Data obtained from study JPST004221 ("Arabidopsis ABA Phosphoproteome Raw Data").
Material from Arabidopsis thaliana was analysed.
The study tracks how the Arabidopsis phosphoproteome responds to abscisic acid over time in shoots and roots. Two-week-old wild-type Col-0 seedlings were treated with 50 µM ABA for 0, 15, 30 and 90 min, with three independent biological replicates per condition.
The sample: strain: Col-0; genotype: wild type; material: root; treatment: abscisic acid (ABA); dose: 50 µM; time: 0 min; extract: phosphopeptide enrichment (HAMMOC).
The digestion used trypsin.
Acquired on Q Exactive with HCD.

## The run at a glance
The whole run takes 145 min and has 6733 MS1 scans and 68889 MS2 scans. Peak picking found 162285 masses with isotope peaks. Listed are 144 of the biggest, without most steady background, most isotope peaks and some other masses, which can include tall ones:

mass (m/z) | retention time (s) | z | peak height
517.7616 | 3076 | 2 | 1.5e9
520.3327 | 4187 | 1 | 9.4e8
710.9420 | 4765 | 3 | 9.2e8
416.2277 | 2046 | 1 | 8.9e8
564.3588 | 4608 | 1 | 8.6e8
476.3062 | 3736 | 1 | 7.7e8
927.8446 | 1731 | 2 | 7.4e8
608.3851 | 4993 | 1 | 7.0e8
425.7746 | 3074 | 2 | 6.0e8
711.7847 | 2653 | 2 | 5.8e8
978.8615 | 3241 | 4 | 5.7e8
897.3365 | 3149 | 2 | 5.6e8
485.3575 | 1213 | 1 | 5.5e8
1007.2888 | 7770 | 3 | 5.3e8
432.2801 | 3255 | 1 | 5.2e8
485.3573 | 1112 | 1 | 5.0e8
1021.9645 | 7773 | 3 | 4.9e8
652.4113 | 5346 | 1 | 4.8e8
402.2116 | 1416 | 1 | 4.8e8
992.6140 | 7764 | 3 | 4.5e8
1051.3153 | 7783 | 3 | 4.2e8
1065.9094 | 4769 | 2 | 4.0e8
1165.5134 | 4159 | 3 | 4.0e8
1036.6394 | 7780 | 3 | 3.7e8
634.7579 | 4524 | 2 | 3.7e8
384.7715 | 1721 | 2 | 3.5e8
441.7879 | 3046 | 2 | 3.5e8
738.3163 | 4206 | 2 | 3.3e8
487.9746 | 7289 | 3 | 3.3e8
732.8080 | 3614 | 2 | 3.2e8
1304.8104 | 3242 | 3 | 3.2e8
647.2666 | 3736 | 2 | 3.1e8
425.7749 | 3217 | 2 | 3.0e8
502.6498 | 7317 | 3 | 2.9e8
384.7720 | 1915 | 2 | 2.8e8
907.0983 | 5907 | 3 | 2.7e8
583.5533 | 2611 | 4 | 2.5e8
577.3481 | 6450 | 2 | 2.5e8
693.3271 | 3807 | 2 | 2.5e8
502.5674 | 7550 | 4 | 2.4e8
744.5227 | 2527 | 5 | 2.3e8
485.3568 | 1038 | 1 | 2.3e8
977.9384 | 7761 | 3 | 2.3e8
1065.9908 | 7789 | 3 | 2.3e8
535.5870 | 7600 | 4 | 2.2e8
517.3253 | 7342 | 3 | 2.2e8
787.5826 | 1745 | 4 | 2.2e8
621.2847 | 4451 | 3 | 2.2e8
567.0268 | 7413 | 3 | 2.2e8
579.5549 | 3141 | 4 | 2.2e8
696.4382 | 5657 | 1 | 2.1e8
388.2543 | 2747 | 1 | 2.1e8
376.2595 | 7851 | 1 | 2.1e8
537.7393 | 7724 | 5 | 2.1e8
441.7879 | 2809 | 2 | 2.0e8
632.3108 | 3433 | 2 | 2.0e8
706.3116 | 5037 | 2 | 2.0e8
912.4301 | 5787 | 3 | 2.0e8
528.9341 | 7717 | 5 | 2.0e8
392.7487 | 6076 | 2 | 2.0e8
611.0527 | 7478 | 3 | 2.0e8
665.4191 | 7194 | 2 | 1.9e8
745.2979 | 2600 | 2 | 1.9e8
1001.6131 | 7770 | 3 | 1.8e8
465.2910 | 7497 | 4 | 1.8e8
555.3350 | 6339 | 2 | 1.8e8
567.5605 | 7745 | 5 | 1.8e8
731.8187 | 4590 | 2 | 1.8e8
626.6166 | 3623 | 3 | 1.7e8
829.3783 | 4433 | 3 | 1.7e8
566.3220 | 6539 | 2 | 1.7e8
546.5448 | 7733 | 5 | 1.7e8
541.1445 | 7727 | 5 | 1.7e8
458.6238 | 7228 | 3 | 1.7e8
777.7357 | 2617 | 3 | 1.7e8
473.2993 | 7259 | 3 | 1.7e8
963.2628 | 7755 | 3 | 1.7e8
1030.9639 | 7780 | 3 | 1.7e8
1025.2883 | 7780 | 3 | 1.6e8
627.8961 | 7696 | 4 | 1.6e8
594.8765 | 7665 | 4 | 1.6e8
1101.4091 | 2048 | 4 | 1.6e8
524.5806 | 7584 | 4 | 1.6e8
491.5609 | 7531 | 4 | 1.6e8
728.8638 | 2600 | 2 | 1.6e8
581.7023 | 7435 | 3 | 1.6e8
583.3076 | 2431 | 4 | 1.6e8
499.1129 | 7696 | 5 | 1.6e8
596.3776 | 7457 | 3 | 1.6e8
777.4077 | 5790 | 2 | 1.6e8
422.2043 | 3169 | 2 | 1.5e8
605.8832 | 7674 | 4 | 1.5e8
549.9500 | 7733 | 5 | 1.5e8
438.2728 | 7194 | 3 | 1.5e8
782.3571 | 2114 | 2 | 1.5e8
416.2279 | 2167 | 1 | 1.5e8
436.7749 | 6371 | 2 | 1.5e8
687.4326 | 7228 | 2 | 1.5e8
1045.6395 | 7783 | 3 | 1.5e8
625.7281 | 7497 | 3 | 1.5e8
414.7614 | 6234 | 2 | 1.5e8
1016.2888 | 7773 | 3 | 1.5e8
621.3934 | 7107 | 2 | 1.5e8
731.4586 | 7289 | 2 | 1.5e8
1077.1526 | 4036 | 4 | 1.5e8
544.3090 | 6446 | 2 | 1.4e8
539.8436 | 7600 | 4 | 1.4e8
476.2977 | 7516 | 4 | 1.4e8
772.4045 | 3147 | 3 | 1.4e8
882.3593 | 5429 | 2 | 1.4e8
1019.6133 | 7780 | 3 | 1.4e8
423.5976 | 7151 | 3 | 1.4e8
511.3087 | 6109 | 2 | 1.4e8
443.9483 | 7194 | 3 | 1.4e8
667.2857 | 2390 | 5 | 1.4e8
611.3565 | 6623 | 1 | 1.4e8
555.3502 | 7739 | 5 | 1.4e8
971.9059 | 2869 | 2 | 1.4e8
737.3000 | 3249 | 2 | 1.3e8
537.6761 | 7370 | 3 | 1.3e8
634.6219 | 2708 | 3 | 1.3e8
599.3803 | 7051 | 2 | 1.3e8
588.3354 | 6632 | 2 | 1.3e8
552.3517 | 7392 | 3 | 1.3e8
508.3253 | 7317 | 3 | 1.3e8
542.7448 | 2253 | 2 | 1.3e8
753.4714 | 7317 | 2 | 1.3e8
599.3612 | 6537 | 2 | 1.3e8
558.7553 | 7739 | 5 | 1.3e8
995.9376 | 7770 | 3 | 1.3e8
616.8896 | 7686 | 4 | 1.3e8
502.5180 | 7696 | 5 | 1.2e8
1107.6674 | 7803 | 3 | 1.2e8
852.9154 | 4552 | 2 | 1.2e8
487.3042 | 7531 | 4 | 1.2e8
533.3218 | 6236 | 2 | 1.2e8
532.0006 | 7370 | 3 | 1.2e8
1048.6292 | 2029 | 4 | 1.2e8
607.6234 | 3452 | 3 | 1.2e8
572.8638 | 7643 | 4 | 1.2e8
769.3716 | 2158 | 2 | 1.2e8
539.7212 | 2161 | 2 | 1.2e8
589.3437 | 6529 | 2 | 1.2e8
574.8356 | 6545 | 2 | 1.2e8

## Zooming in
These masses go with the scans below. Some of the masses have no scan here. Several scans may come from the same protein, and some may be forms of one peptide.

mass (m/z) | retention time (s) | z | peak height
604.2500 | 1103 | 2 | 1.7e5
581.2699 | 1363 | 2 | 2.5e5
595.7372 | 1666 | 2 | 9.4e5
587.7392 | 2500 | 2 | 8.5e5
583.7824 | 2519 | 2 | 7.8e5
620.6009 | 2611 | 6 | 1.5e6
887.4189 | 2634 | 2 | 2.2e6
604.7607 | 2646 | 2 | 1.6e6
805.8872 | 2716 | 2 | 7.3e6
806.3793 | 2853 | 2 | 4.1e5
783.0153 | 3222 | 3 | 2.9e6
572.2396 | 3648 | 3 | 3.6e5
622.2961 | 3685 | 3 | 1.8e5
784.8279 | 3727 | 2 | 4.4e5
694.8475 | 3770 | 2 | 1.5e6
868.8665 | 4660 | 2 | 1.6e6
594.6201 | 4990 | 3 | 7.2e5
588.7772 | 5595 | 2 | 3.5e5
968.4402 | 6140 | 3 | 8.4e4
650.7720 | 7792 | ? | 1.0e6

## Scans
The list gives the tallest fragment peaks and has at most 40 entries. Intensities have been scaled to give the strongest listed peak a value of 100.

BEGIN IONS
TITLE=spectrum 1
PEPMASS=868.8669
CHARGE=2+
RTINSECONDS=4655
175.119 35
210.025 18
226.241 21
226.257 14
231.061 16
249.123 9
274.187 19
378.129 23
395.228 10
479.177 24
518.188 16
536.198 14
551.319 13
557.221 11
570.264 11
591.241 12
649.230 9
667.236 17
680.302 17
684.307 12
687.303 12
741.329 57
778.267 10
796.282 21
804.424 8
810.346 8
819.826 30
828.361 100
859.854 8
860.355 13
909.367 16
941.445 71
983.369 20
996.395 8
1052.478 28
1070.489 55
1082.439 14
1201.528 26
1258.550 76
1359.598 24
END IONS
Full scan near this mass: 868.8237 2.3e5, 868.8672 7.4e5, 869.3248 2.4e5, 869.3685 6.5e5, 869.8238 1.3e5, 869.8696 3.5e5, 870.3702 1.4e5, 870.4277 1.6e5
Proposed sequence: [+42.0106]-NRTGRMAS[+79.9663]SLAQS[+79.9663]R
Match confidence: very low
Alternative assignments: [+42.0106]-NRTGRMASS[+79.9663]LAQS[+79.9663]R (very low)
The fragments leave the site open.
Assignments, taking the likeliest candidate: y1 (175.119); y6 (741.329); y7-H3PO4 (810.346); p-H2O(2+) (859.854); p-NH3(2+) (860.355); b8 (996.395)

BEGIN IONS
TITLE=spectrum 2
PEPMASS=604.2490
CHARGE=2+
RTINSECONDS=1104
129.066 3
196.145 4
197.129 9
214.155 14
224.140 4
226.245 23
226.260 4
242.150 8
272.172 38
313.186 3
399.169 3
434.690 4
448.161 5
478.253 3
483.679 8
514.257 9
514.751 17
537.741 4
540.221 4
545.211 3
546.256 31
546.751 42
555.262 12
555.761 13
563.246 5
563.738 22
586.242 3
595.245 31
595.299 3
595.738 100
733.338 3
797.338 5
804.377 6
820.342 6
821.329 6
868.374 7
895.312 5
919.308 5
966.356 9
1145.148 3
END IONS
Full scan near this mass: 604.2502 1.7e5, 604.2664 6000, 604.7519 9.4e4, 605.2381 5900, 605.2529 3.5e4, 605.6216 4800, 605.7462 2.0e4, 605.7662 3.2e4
Proposed sequence: QLAGDM[+15.9949]HS[+79.9663]PR
Match confidence: very high
Assignments: internal-AG (129.066); a2 (214.155); b2-H2O (224.140); b2 (242.150); y2 (272.172); b3 (313.186); y7-H3PO4(2+) (399.169); y8-H3PO4(2+) (434.690); y7(2+) (448.161); y4-H3PO4 (478.253); y8(2+) (483.679); y9(2+) (540.221); p-H3PO4(2+) (555.262); p-H3PO4(2+) M+1 (555.761); p-H2O(2+) (595.245); p-NH3(2+) (595.738); y7-H3PO4 (797.338); y8-H3PO4 (868.374); y7 (895.312); b8-NH3 (919.308); y8 (966.356)

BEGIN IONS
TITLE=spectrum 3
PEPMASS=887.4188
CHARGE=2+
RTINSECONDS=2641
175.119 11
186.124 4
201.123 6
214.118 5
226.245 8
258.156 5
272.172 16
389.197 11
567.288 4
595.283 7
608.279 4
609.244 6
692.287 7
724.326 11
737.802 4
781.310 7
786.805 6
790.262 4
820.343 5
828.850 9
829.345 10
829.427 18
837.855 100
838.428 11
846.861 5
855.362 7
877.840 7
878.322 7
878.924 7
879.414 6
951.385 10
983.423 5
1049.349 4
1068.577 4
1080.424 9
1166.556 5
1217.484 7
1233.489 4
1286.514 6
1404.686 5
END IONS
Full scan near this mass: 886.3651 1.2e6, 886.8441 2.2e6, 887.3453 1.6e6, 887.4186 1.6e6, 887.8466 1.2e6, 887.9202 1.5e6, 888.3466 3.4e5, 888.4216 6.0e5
Proposed sequence: NVEQHSLLQQASS[+79.9663]PR
Match confidence: moderate
Alternative assignments: NVEQHS[+79.9663]LLQQASSPR (very low); NVEQHSLLQQAS[+79.9663]SPR (very low)
The fragments leave the site open.
Assignments, taking the likeliest candidate: y1 (175.119); a2 (186.124); b2 (214.118); y2 (272.172); b5 (608.279); p-H3PO4(2+) (838.428); y10-H3PO4 (1068.577); y10 (1166.556); b13-H3PO4 (1404.686)

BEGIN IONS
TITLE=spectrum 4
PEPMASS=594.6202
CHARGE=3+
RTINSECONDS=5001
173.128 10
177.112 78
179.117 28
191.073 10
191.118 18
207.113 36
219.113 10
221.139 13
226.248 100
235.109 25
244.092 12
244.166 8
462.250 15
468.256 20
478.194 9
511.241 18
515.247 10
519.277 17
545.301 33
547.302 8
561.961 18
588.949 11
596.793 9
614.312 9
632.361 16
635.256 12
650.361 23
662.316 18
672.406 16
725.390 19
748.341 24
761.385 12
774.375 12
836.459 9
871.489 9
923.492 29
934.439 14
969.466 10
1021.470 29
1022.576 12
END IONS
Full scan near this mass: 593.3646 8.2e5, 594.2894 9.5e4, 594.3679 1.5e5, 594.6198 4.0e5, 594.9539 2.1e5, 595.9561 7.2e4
Proposed sequence: FSDQLAVSSVLS[+79.9663]PSHK
Match confidence: high
Assignments: a2 (207.113); b2 (235.109); internal-DQ (244.092); y9-H3PO4(2+) (462.250); y4 (468.256); b4 (478.194); y9(2+) (511.241); y11-H3PO4(2+) (547.302); p-H3PO4(3+) (561.961); p-NH3(3+) (588.949); y5 (635.256); y6-H3PO4 (650.361); b6 (662.316); y14-H3PO4(2+) (725.390); y6 (748.341); b7 (761.385); y14(2+) (774.375); y8-H3PO4 (836.459); y9-H3PO4 (923.492); y8 (934.439); y9 (1021.470)

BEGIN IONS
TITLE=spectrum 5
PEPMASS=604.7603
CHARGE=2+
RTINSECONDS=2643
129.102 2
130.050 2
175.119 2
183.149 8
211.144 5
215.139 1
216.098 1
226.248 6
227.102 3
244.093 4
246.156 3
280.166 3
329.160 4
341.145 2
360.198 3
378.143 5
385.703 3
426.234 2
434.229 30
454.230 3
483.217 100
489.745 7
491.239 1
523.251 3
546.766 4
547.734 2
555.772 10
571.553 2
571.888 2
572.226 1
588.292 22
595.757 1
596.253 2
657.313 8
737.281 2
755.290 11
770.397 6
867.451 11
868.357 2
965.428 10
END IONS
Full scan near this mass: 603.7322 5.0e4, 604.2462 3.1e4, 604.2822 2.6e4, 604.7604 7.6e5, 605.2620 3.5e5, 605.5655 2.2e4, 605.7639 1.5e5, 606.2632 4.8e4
Proposed sequence: GGEPIS[+79.9663]PMNAR
Match confidence: very high
Assignments: y1 (175.119); internal-PI-CO (183.149); internal-PI (211.144); a3 (216.098); internal-EP (227.102); b3 (244.093); y2 (246.156); y6-H3PO4(2+) (329.160); b4 (341.145); y3 (360.198); internal-PIS[+79.9663] (378.143); y7-H3PO4(2+) (385.703); a5 (426.234); y8-H3PO4(2+) (434.229); b5 (454.230); y8(2+) (483.217); y4 (491.239); b6-H3PO4 (523.251); y9(2+) (547.734); p-H3PO4(2+) (555.772); y5 (588.292); p-H2O(2+) (595.757); p-NH3(2+) (596.253); y6-H3PO4 (657.313); y6-H2O (737.281); y6 (755.290); y7-H3PO4 (770.397); y8-H3PO4 (867.451); y8 (965.428)

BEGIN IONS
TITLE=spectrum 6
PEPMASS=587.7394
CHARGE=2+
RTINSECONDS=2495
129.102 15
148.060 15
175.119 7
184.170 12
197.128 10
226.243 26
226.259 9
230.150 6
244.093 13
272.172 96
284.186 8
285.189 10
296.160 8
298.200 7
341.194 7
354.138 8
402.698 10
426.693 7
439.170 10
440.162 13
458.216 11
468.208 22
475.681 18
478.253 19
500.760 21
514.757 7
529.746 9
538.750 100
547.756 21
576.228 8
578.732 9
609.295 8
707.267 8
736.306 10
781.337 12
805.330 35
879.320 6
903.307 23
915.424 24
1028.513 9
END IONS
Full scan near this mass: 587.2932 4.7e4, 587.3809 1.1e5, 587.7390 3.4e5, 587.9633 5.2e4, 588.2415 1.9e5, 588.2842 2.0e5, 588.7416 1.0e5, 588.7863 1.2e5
Proposed sequence: [-17.0265]-QLAGDMHS[+79.9663]PR
Match confidence: very high
Assignments: y1 (175.119); a2 (197.128); internal-AGD (244.093); y2 (272.172); b3 (296.160); y3-H3PO4 (341.194); y5(2+) (354.138); y8-H3PO4(2+) (426.693); y3 (439.170); y7(2+) (440.162); b5 (468.208); y8(2+) (475.681); y4-H3PO4 (478.253); p-H3PO4(2+) (538.750); y4 (576.228); p-H2O(2+) (578.732); y5-H3PO4 (609.295); y5 (707.267); b7 (736.306); y7-H3PO4 (781.337); b8-H3PO4 (805.330); y7 (879.320); b8 (903.307)

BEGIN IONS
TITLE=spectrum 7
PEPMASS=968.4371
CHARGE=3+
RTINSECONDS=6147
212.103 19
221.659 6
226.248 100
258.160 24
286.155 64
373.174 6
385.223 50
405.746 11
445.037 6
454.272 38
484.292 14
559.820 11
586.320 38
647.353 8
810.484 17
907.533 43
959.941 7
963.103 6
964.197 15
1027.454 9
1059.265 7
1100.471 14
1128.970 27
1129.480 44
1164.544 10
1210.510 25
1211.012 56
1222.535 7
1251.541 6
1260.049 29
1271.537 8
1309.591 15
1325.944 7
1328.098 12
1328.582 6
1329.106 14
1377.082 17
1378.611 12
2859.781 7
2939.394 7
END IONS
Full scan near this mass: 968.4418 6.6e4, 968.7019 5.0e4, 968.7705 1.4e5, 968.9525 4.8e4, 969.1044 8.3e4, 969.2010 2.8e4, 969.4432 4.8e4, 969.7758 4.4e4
Proposed sequence: VWVVYGFNGC[+57.0215]EVDDVHYYDPVQDK
Match confidence: high
Assignments: a2 (258.160); b2 (286.155); y3-NH3 (373.174); b3 (385.223); b4 (484.292); y5 (586.320); b5 (647.353); y8 (1027.454); y18(2+) (1100.471); y19(2+) (1128.970); y19(2+) M+1 (1129.480); y9 (1164.544); y20(2+) (1210.510); y20(2+) M+1 (1211.012); y21-NH3(2+) (1251.541); y21(2+) (1260.049); y22(2+) (1309.591); y11 (1378.611)

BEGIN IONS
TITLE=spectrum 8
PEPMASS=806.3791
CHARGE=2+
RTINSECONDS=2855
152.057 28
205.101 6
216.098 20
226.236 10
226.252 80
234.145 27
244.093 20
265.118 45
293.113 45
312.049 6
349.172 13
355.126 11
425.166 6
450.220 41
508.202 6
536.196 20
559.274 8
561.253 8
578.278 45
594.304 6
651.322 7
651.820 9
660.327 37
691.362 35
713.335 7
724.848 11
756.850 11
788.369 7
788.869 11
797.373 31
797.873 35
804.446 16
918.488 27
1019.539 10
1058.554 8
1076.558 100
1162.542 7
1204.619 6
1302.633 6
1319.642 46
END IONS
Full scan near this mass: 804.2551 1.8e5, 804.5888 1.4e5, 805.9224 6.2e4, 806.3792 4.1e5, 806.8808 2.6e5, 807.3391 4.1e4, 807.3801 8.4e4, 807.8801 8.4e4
Proposed sequence: YEN[+0.9840]QGTNLLQTDSK
Match confidence: very high
Assignments: internal-TN (216.098); y2 (234.145); internal-N[+0.9840]Q (244.093); a2 (265.118); b2 (293.113); y3 (349.172); y4 (450.220); a4 (508.202); b4 (536.196); y5-NH3 (561.253); y5 (578.278); y11-NH3(2+) (594.304); y12-H2O(2+) (651.322); y12-H2O(2+) M+1 (651.820); y12(2+) (660.327); y6 (691.362); y13(2+) (724.848); p-H2O(2+) (797.373); p-H2O(2+) M+1 (797.873); y7 (804.446); y8 (918.488); y9 (1019.539); y10-H2O (1058.554); y10 (1076.558); b10 (1162.542); y11 (1204.619); y12 (1319.642)

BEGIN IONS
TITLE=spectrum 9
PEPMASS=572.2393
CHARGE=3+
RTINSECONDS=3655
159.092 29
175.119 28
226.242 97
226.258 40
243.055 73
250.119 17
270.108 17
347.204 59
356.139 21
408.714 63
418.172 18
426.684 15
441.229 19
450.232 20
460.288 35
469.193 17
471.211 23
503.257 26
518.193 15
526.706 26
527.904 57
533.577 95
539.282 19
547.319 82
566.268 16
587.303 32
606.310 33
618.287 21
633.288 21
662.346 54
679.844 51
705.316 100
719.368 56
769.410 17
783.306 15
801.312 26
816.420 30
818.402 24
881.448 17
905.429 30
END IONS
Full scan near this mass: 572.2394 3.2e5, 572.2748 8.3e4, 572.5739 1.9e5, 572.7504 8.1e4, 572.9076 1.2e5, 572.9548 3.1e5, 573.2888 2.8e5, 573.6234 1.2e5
Proposed sequence: WFHC[+57.0215]ST[+79.9663]PGDSLTAR
Match confidence: moderate
Alternative assignments: WFHC[+57.0215]S[+79.9663]TPGDSLTAR (very low)
The fragments leave the site open.
Assignments, taking the likeliest candidate: W immonium (159.092); y1 (175.119); internal-PGD (270.108); y3 (347.204); y8(2+) (408.714); y9-H3PO4(2+) (450.232); y4 (460.288); b3 (471.211); y5 (547.319); y6 (662.346); y7 (719.368); b6-H3PO4 (801.312); y8 (816.420)
Looks chimeric with: QISNLQQSISDAEQR (3+, m/z 572.95): y4 (503.257); y5 (618.287); y6 (705.316); y7 (818.402); y8 (905.429)

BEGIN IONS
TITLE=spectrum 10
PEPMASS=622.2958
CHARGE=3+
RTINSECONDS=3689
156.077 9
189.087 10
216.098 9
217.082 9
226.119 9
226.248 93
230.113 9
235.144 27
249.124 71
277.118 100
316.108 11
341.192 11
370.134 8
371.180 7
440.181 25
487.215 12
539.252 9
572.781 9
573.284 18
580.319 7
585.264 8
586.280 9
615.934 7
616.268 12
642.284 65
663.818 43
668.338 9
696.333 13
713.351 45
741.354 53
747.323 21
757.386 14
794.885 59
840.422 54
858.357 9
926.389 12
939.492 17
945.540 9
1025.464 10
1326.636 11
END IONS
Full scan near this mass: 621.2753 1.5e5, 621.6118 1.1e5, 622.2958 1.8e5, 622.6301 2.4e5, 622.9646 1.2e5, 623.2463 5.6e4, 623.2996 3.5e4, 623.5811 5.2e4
Proposed sequence: FEYVN[+0.9840]GSQVVVGDEHGK
Match confidence: high
Assignments: internal-SQ (216.098); a2 (249.124); b2 (277.118); y3 (341.192); y7(2+) (371.180); b3 (440.181); b4 (539.252); y5 (585.264); y6 (642.284); y13(2+) (663.818); y14(2+) (713.351); y7 (741.354); y15(2+) (794.885); y8 (840.422); b8 (926.389); y9 (939.492); b9 (1025.464); y13 (1326.636)

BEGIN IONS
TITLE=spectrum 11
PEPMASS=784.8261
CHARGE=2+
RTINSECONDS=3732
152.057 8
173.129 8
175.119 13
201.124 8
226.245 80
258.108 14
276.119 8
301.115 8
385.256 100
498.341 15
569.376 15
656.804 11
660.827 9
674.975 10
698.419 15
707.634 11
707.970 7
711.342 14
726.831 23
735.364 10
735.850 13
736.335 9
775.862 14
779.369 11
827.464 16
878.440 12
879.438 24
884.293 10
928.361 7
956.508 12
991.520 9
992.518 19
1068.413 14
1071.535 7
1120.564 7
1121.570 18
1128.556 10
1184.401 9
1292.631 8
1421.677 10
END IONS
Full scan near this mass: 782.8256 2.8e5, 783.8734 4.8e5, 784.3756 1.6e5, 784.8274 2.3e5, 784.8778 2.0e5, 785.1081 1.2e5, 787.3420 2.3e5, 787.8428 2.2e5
Proposed sequence: no confident match

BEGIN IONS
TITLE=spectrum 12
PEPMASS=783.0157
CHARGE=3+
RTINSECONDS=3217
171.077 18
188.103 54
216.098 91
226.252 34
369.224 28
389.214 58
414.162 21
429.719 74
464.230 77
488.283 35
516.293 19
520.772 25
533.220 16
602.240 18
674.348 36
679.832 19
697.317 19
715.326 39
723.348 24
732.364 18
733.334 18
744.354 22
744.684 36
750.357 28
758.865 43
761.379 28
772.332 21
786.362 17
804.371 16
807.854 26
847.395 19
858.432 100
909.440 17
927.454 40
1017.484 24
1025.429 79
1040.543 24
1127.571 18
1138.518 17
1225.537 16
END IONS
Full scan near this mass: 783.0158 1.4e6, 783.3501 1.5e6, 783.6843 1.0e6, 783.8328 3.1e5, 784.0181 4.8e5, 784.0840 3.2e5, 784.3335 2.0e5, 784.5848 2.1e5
Proposed sequence: NTSETSIASGSSSIS[+79.9663]PSGEVNQK
Match confidence: very high
Assignments: a2 (188.103); b2 (216.098); y3 (389.214); b4-H2O (414.162); y8(2+) (429.719); y9-H3PO4(2+) (464.230); y4 (488.283); y10-H3PO4(2+) (520.772); b5 (533.220); b6-H2O (602.240); y6 (674.348); y14-H3PO4(2+) (679.832); b7-H2O (715.326); y15-H3PO4(2+) (723.348); b7 (733.334); y7-NH3 (744.354); p-H3PO4(3+) (750.357); y16-H3PO4(2+) (758.865); y7 (761.379); y15(2+) (772.332); b8-H2O (786.362); b8 (804.371); y16(2+) (807.854); y8 (858.432); y19-H3PO4(2+) (909.440); y9-H3PO4 (927.454); y21-H3PO4(2+) (1017.484); y9 (1025.429); y10-H3PO4 (1040.543); y11-H3PO4 (1127.571); y10 (1138.518); y11 (1225.537)

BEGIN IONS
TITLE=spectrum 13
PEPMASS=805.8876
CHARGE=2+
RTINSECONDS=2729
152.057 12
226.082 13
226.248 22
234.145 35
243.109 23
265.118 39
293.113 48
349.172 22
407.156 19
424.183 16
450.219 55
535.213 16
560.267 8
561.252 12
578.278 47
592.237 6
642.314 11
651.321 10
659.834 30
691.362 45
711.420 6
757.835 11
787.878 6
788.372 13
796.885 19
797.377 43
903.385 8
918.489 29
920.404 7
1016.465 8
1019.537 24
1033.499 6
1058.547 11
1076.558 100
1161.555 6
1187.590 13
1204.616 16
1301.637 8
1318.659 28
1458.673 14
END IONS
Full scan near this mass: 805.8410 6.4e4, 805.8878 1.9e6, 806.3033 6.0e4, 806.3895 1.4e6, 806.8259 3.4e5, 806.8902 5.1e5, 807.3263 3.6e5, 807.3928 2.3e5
Against scan 8, this peptide measures about 0.98 Da lighter. The peaks in common include that scan's y3, y4, y5, y6, y8, y9, y10 and y11. Shifted by that mass, divided by the ion's charge: scan 8's b4 to 535.213, b10 to 1161.555, y12 to 1318.659, y12(2+) to 659.834.
Proposed sequence: YENQGTNLLQTDSK
Match confidence: very high
Assignments: y2 (234.145); internal-NQ (243.109); a2 (265.118); b2 (293.113); y3 (349.172); b3 (407.156); y4 (450.219); b4 (535.213); y5-H2O (560.267); y5-NH3 (561.252); y5 (578.278); b5 (592.237); y12-NH3(2+) (651.321); y12(2+) (659.834); y6 (691.362); p-H2O(2+) (796.885); p-NH3(2+) (797.377); b8-NH3 (903.385); y8 (918.489); b8 (920.404); b9-NH3 (1016.465); y9 (1019.537); b9 (1033.499); y10-H2O (1058.547); y10 (1076.558); b10 (1161.555); y11-NH3 (1187.590); y11 (1204.616); y12-NH3 (1301.637); y12 (1318.659)

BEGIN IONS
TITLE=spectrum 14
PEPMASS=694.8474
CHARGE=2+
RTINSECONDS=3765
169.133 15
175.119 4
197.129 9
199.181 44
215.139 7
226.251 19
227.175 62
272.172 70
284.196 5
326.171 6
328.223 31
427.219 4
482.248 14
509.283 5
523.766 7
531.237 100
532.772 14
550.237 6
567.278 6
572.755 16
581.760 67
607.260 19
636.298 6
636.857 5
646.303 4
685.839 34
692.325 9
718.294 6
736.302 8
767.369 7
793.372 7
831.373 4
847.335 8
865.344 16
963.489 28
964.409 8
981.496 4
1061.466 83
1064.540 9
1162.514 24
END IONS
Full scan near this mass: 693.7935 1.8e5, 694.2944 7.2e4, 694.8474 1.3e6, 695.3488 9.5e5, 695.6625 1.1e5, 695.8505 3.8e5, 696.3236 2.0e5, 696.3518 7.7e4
Proposed sequence: LLTPVEEGPT[+79.9663]PR
Match confidence: very high
Assignments: internal-PV-CO (169.133); y1 (175.119); internal-PV (197.129); a2 (199.181); internal-LT (215.139); b2 (227.175); y2 (272.172); internal-PVE (326.171); b3 (328.223); internal-TPVE (427.219); y9-H3PO4(2+) (482.248); y5-H3PO4 (509.283); y9(2+) (531.237); y10-H3PO4(2+) (532.772); y4 (550.237); y10-H2O(2+) (572.755); y10(2+) (581.760); y5 (607.260); p-H2O(2+) (685.839); y6-H2O (718.294); y6 (736.302); y7-H3PO4 (767.369); y7-H2O (847.335); y7 (865.344); y9-H3PO4 (963.489); y8 (964.409); y9 (1061.466); y10-H3PO4 (1064.540); y10 (1162.514)

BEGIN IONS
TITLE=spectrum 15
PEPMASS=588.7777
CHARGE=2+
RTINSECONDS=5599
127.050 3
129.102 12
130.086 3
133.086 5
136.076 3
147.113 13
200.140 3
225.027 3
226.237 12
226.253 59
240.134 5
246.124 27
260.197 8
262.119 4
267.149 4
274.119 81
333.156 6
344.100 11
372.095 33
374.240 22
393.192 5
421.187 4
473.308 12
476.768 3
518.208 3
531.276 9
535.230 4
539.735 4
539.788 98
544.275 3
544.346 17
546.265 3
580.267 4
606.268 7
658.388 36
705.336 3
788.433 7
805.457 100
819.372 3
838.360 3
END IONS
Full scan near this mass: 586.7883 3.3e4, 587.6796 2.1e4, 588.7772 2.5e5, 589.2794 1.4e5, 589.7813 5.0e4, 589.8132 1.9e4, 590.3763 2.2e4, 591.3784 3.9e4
Proposed sequence: S[+79.9663]GFFNAVNLK
Match confidence: very high
Assignments: b2-H3PO4 (127.050); y1-H2O (129.102); y1-NH3 (130.086); y1 (147.113); b2 (225.027); y2 (260.197); internal-FN (262.119); b3-H3PO4 (274.119); internal-FNA (333.156); a3 (344.100); b3 (372.095); y3 (374.240); b4-H3PO4 (421.187); y4 (473.308); y8(2+) (476.768); b5-H3PO4 (535.230); p-H3PO4(2+) (539.788); y5 (544.346); p-NH3(2+) (580.267); b6-H3PO4 (606.268); y6 (658.388); b7-H3PO4 (705.336); y7-NH3 (788.433); y7 (805.457); b8-H3PO4 (819.372)

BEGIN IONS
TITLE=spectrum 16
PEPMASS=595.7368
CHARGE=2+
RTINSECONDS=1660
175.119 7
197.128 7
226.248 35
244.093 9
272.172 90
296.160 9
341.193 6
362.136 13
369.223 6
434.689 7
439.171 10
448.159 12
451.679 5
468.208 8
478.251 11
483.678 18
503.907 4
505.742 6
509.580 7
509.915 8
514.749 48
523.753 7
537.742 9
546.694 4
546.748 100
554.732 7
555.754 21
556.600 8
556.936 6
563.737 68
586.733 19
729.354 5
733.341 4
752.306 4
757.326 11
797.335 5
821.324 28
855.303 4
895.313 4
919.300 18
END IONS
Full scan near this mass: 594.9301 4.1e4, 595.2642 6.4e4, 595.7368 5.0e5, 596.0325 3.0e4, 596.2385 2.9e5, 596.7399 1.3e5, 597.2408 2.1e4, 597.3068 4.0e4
Relative to scan 6, this peptide measures about 15.99 Da heavier. The peaks in common include scan 6's b3, b5, y1, y2 and y3. Shifted by that mass, divided by the ion's charge: scan 6's b7 to 752.306, b8 to 919.300, y5(2+) to 362.136, y7 to 895.313, y7(2+) to 448.159.
Proposed sequence: [-17.0265]-QLAGDM[+15.9949]HS[+79.9663]PR
Match confidence: very high
Assignments: y1 (175.119); a2 (197.128); internal-AGD (244.093); y2 (272.172); b3 (296.160); y3-H3PO4 (341.193); y5(2+) (362.136); y8-H3PO4(2+) (434.689); y3 (439.171); y7(2+) (448.159); y8-CH4SO(2+) (451.679); b5 (468.208); y4-H3PO4 (478.251); y8(2+) (483.678); p-H3PO4(2+) (546.748); p-CH4SO(2+) (563.737); p-H2O(2+) (586.733); b7 (752.306); y7-H3PO4 (797.335); b8-H3PO4 (821.324); b8-CH4SO (855.303); y7 (895.313); b8 (919.300)

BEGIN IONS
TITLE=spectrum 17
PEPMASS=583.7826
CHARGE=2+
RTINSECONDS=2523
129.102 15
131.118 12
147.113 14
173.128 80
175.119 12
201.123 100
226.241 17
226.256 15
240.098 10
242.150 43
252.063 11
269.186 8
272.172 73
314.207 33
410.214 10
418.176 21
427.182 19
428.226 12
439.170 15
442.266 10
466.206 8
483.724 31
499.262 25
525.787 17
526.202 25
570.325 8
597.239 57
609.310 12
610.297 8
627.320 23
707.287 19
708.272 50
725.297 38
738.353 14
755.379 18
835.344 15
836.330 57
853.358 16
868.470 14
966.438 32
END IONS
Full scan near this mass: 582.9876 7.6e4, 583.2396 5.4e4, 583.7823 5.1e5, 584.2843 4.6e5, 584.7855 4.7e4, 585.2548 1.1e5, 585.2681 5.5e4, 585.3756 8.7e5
Proposed sequence: SLLQQASS[+79.9663]PR
Match confidence: very high
Assignments: a2 (173.128); y1 (175.119); b2 (201.123); internal-LQ (242.150); y2 (272.172); b3 (314.207); y7-H2O(2+) (418.176); y7(2+) (427.182); y4-H3PO4 (428.226); y3 (439.170); b4 (442.266); y8(2+) (483.724); y5-H3PO4 (499.262); y4 (526.202); b5 (570.325); y5 (597.239); y6-H3PO4 (627.320); y6-H2O (707.287); y6-NH3 (708.272); y6 (725.297); y7-H3PO4 (755.379); y7-H2O (835.344); y7-NH3 (836.330); y7 (853.358); y8-H3PO4 (868.470); y8 (966.438)

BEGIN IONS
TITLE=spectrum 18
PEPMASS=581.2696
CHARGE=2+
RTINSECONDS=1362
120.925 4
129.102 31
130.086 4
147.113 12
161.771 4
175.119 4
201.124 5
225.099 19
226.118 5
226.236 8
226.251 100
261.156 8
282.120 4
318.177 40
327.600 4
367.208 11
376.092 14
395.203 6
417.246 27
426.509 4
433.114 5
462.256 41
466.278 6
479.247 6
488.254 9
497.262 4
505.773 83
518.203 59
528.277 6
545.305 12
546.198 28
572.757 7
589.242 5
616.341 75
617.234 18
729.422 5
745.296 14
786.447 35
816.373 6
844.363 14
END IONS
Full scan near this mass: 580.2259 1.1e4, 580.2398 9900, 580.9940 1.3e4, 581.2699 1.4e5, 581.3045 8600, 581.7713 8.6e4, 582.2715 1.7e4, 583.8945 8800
Proposed sequence: C[+47.9847]SHGIAQVGNK
Match confidence: high
Assignments: y1-H2O (129.102); y1-NH3 (130.086); y1 (147.113); internal-SH (225.099); y2 (261.156); internal-SHG (282.120); y3 (318.177); b3 (376.092); internal-SHGI (395.203); y4 (417.246); b4 (433.114); y9(2+) (462.256); y10-NH3(2+) (497.262); y10(2+) (505.773); a5 (518.203); y5-NH3 (528.277); y5 (545.305); b5 (546.198); p-NH3(2+) (572.757); a6 (589.242); y6 (616.341); b6 (617.234); y7 (729.422); b7 (745.296); y8 (786.447); a8 (816.373); b8 (844.363)

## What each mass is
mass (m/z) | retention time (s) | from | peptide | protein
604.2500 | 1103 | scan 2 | QLAGDM[+15.9949]HS[+79.9663]PR | At5g12850
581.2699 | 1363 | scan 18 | C[+47.9847]SHGIAQVGNK | NSP1 (or a close relative)
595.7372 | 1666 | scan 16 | [-17.0265]-QLAGDM[+15.9949]HS[+79.9663]PR | At5g12850
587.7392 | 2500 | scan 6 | [-17.0265]-QLAGDMHS[+79.9663]PR | At5g12850
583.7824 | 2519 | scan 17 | SLLQQASS[+79.9663]PR | At5g12850
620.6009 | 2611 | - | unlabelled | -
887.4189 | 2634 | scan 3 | NVEQHSLLQQASS[+79.9663]PR (site uncertain) | At5g12850
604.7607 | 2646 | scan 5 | GGEPIS[+79.9663]PMNAR | At5g12850
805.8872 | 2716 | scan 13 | YENQGTNLLQTDSK | GSTF2
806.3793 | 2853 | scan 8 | YEN[+0.9840]QGTNLLQTDSK | GSTF2
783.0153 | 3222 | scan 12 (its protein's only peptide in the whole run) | NTSETSIASGSSSIS[+79.9663]PSGEVNQK | PRMT6 (rests on one peptide)
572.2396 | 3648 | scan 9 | WFHC[+57.0215]ST[+79.9663]PGDSLTAR (site uncertain) | NSP1 (or a close relative)
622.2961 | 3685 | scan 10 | FEYVN[+0.9840]GSQVVVGDEHGK | NSP1 (or a close relative)
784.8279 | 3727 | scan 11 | unlabelled | -
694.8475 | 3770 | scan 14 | LLTPVEEGPT[+79.9663]PR | NSP1 (or a close relative)
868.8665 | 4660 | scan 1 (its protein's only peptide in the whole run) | [+42.0106]-NRTGRMAS[+79.9663]SLAQS[+79.9663]R (only a guess) | Pseudouridine-5'-phosphate glycosidase (A0A5S9WKM8), if the peptide is right (rests on one peptide)
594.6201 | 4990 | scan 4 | FSDQLAVSSVLS[+79.9663]PSHK | At5g12850
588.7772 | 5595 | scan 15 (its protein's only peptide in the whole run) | S[+79.9663]GFFNAVNLK | CNGC10 (rests on one peptide)
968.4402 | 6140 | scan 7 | VWVVYGFNGC[+57.0215]EVDDVHYYDPVQDK | NSP1 (or a close relative)
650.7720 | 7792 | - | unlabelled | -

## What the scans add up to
- Scans 2, 3, 4, 5, 6, 16 and 17: 5 peptides of Zinc finger CCCH domain-containing protein 56 (At5g12850, Q9LXV4). These scans cover residues 467-476, 505-520 and 548-573 of its 706 residues.
- Scans 7, 9, 10, 14 and 18: 5 peptides of Thiohydroximate-O-sulfate sulfur/sulfate-lyase (nitrile-forming) NSP1 (NSP1, Q9SDM9). These scans cover residues 41-57, 167-177, 258-269, 306-319 and 331-354 of its 470 residues. Each could also come from a close relative.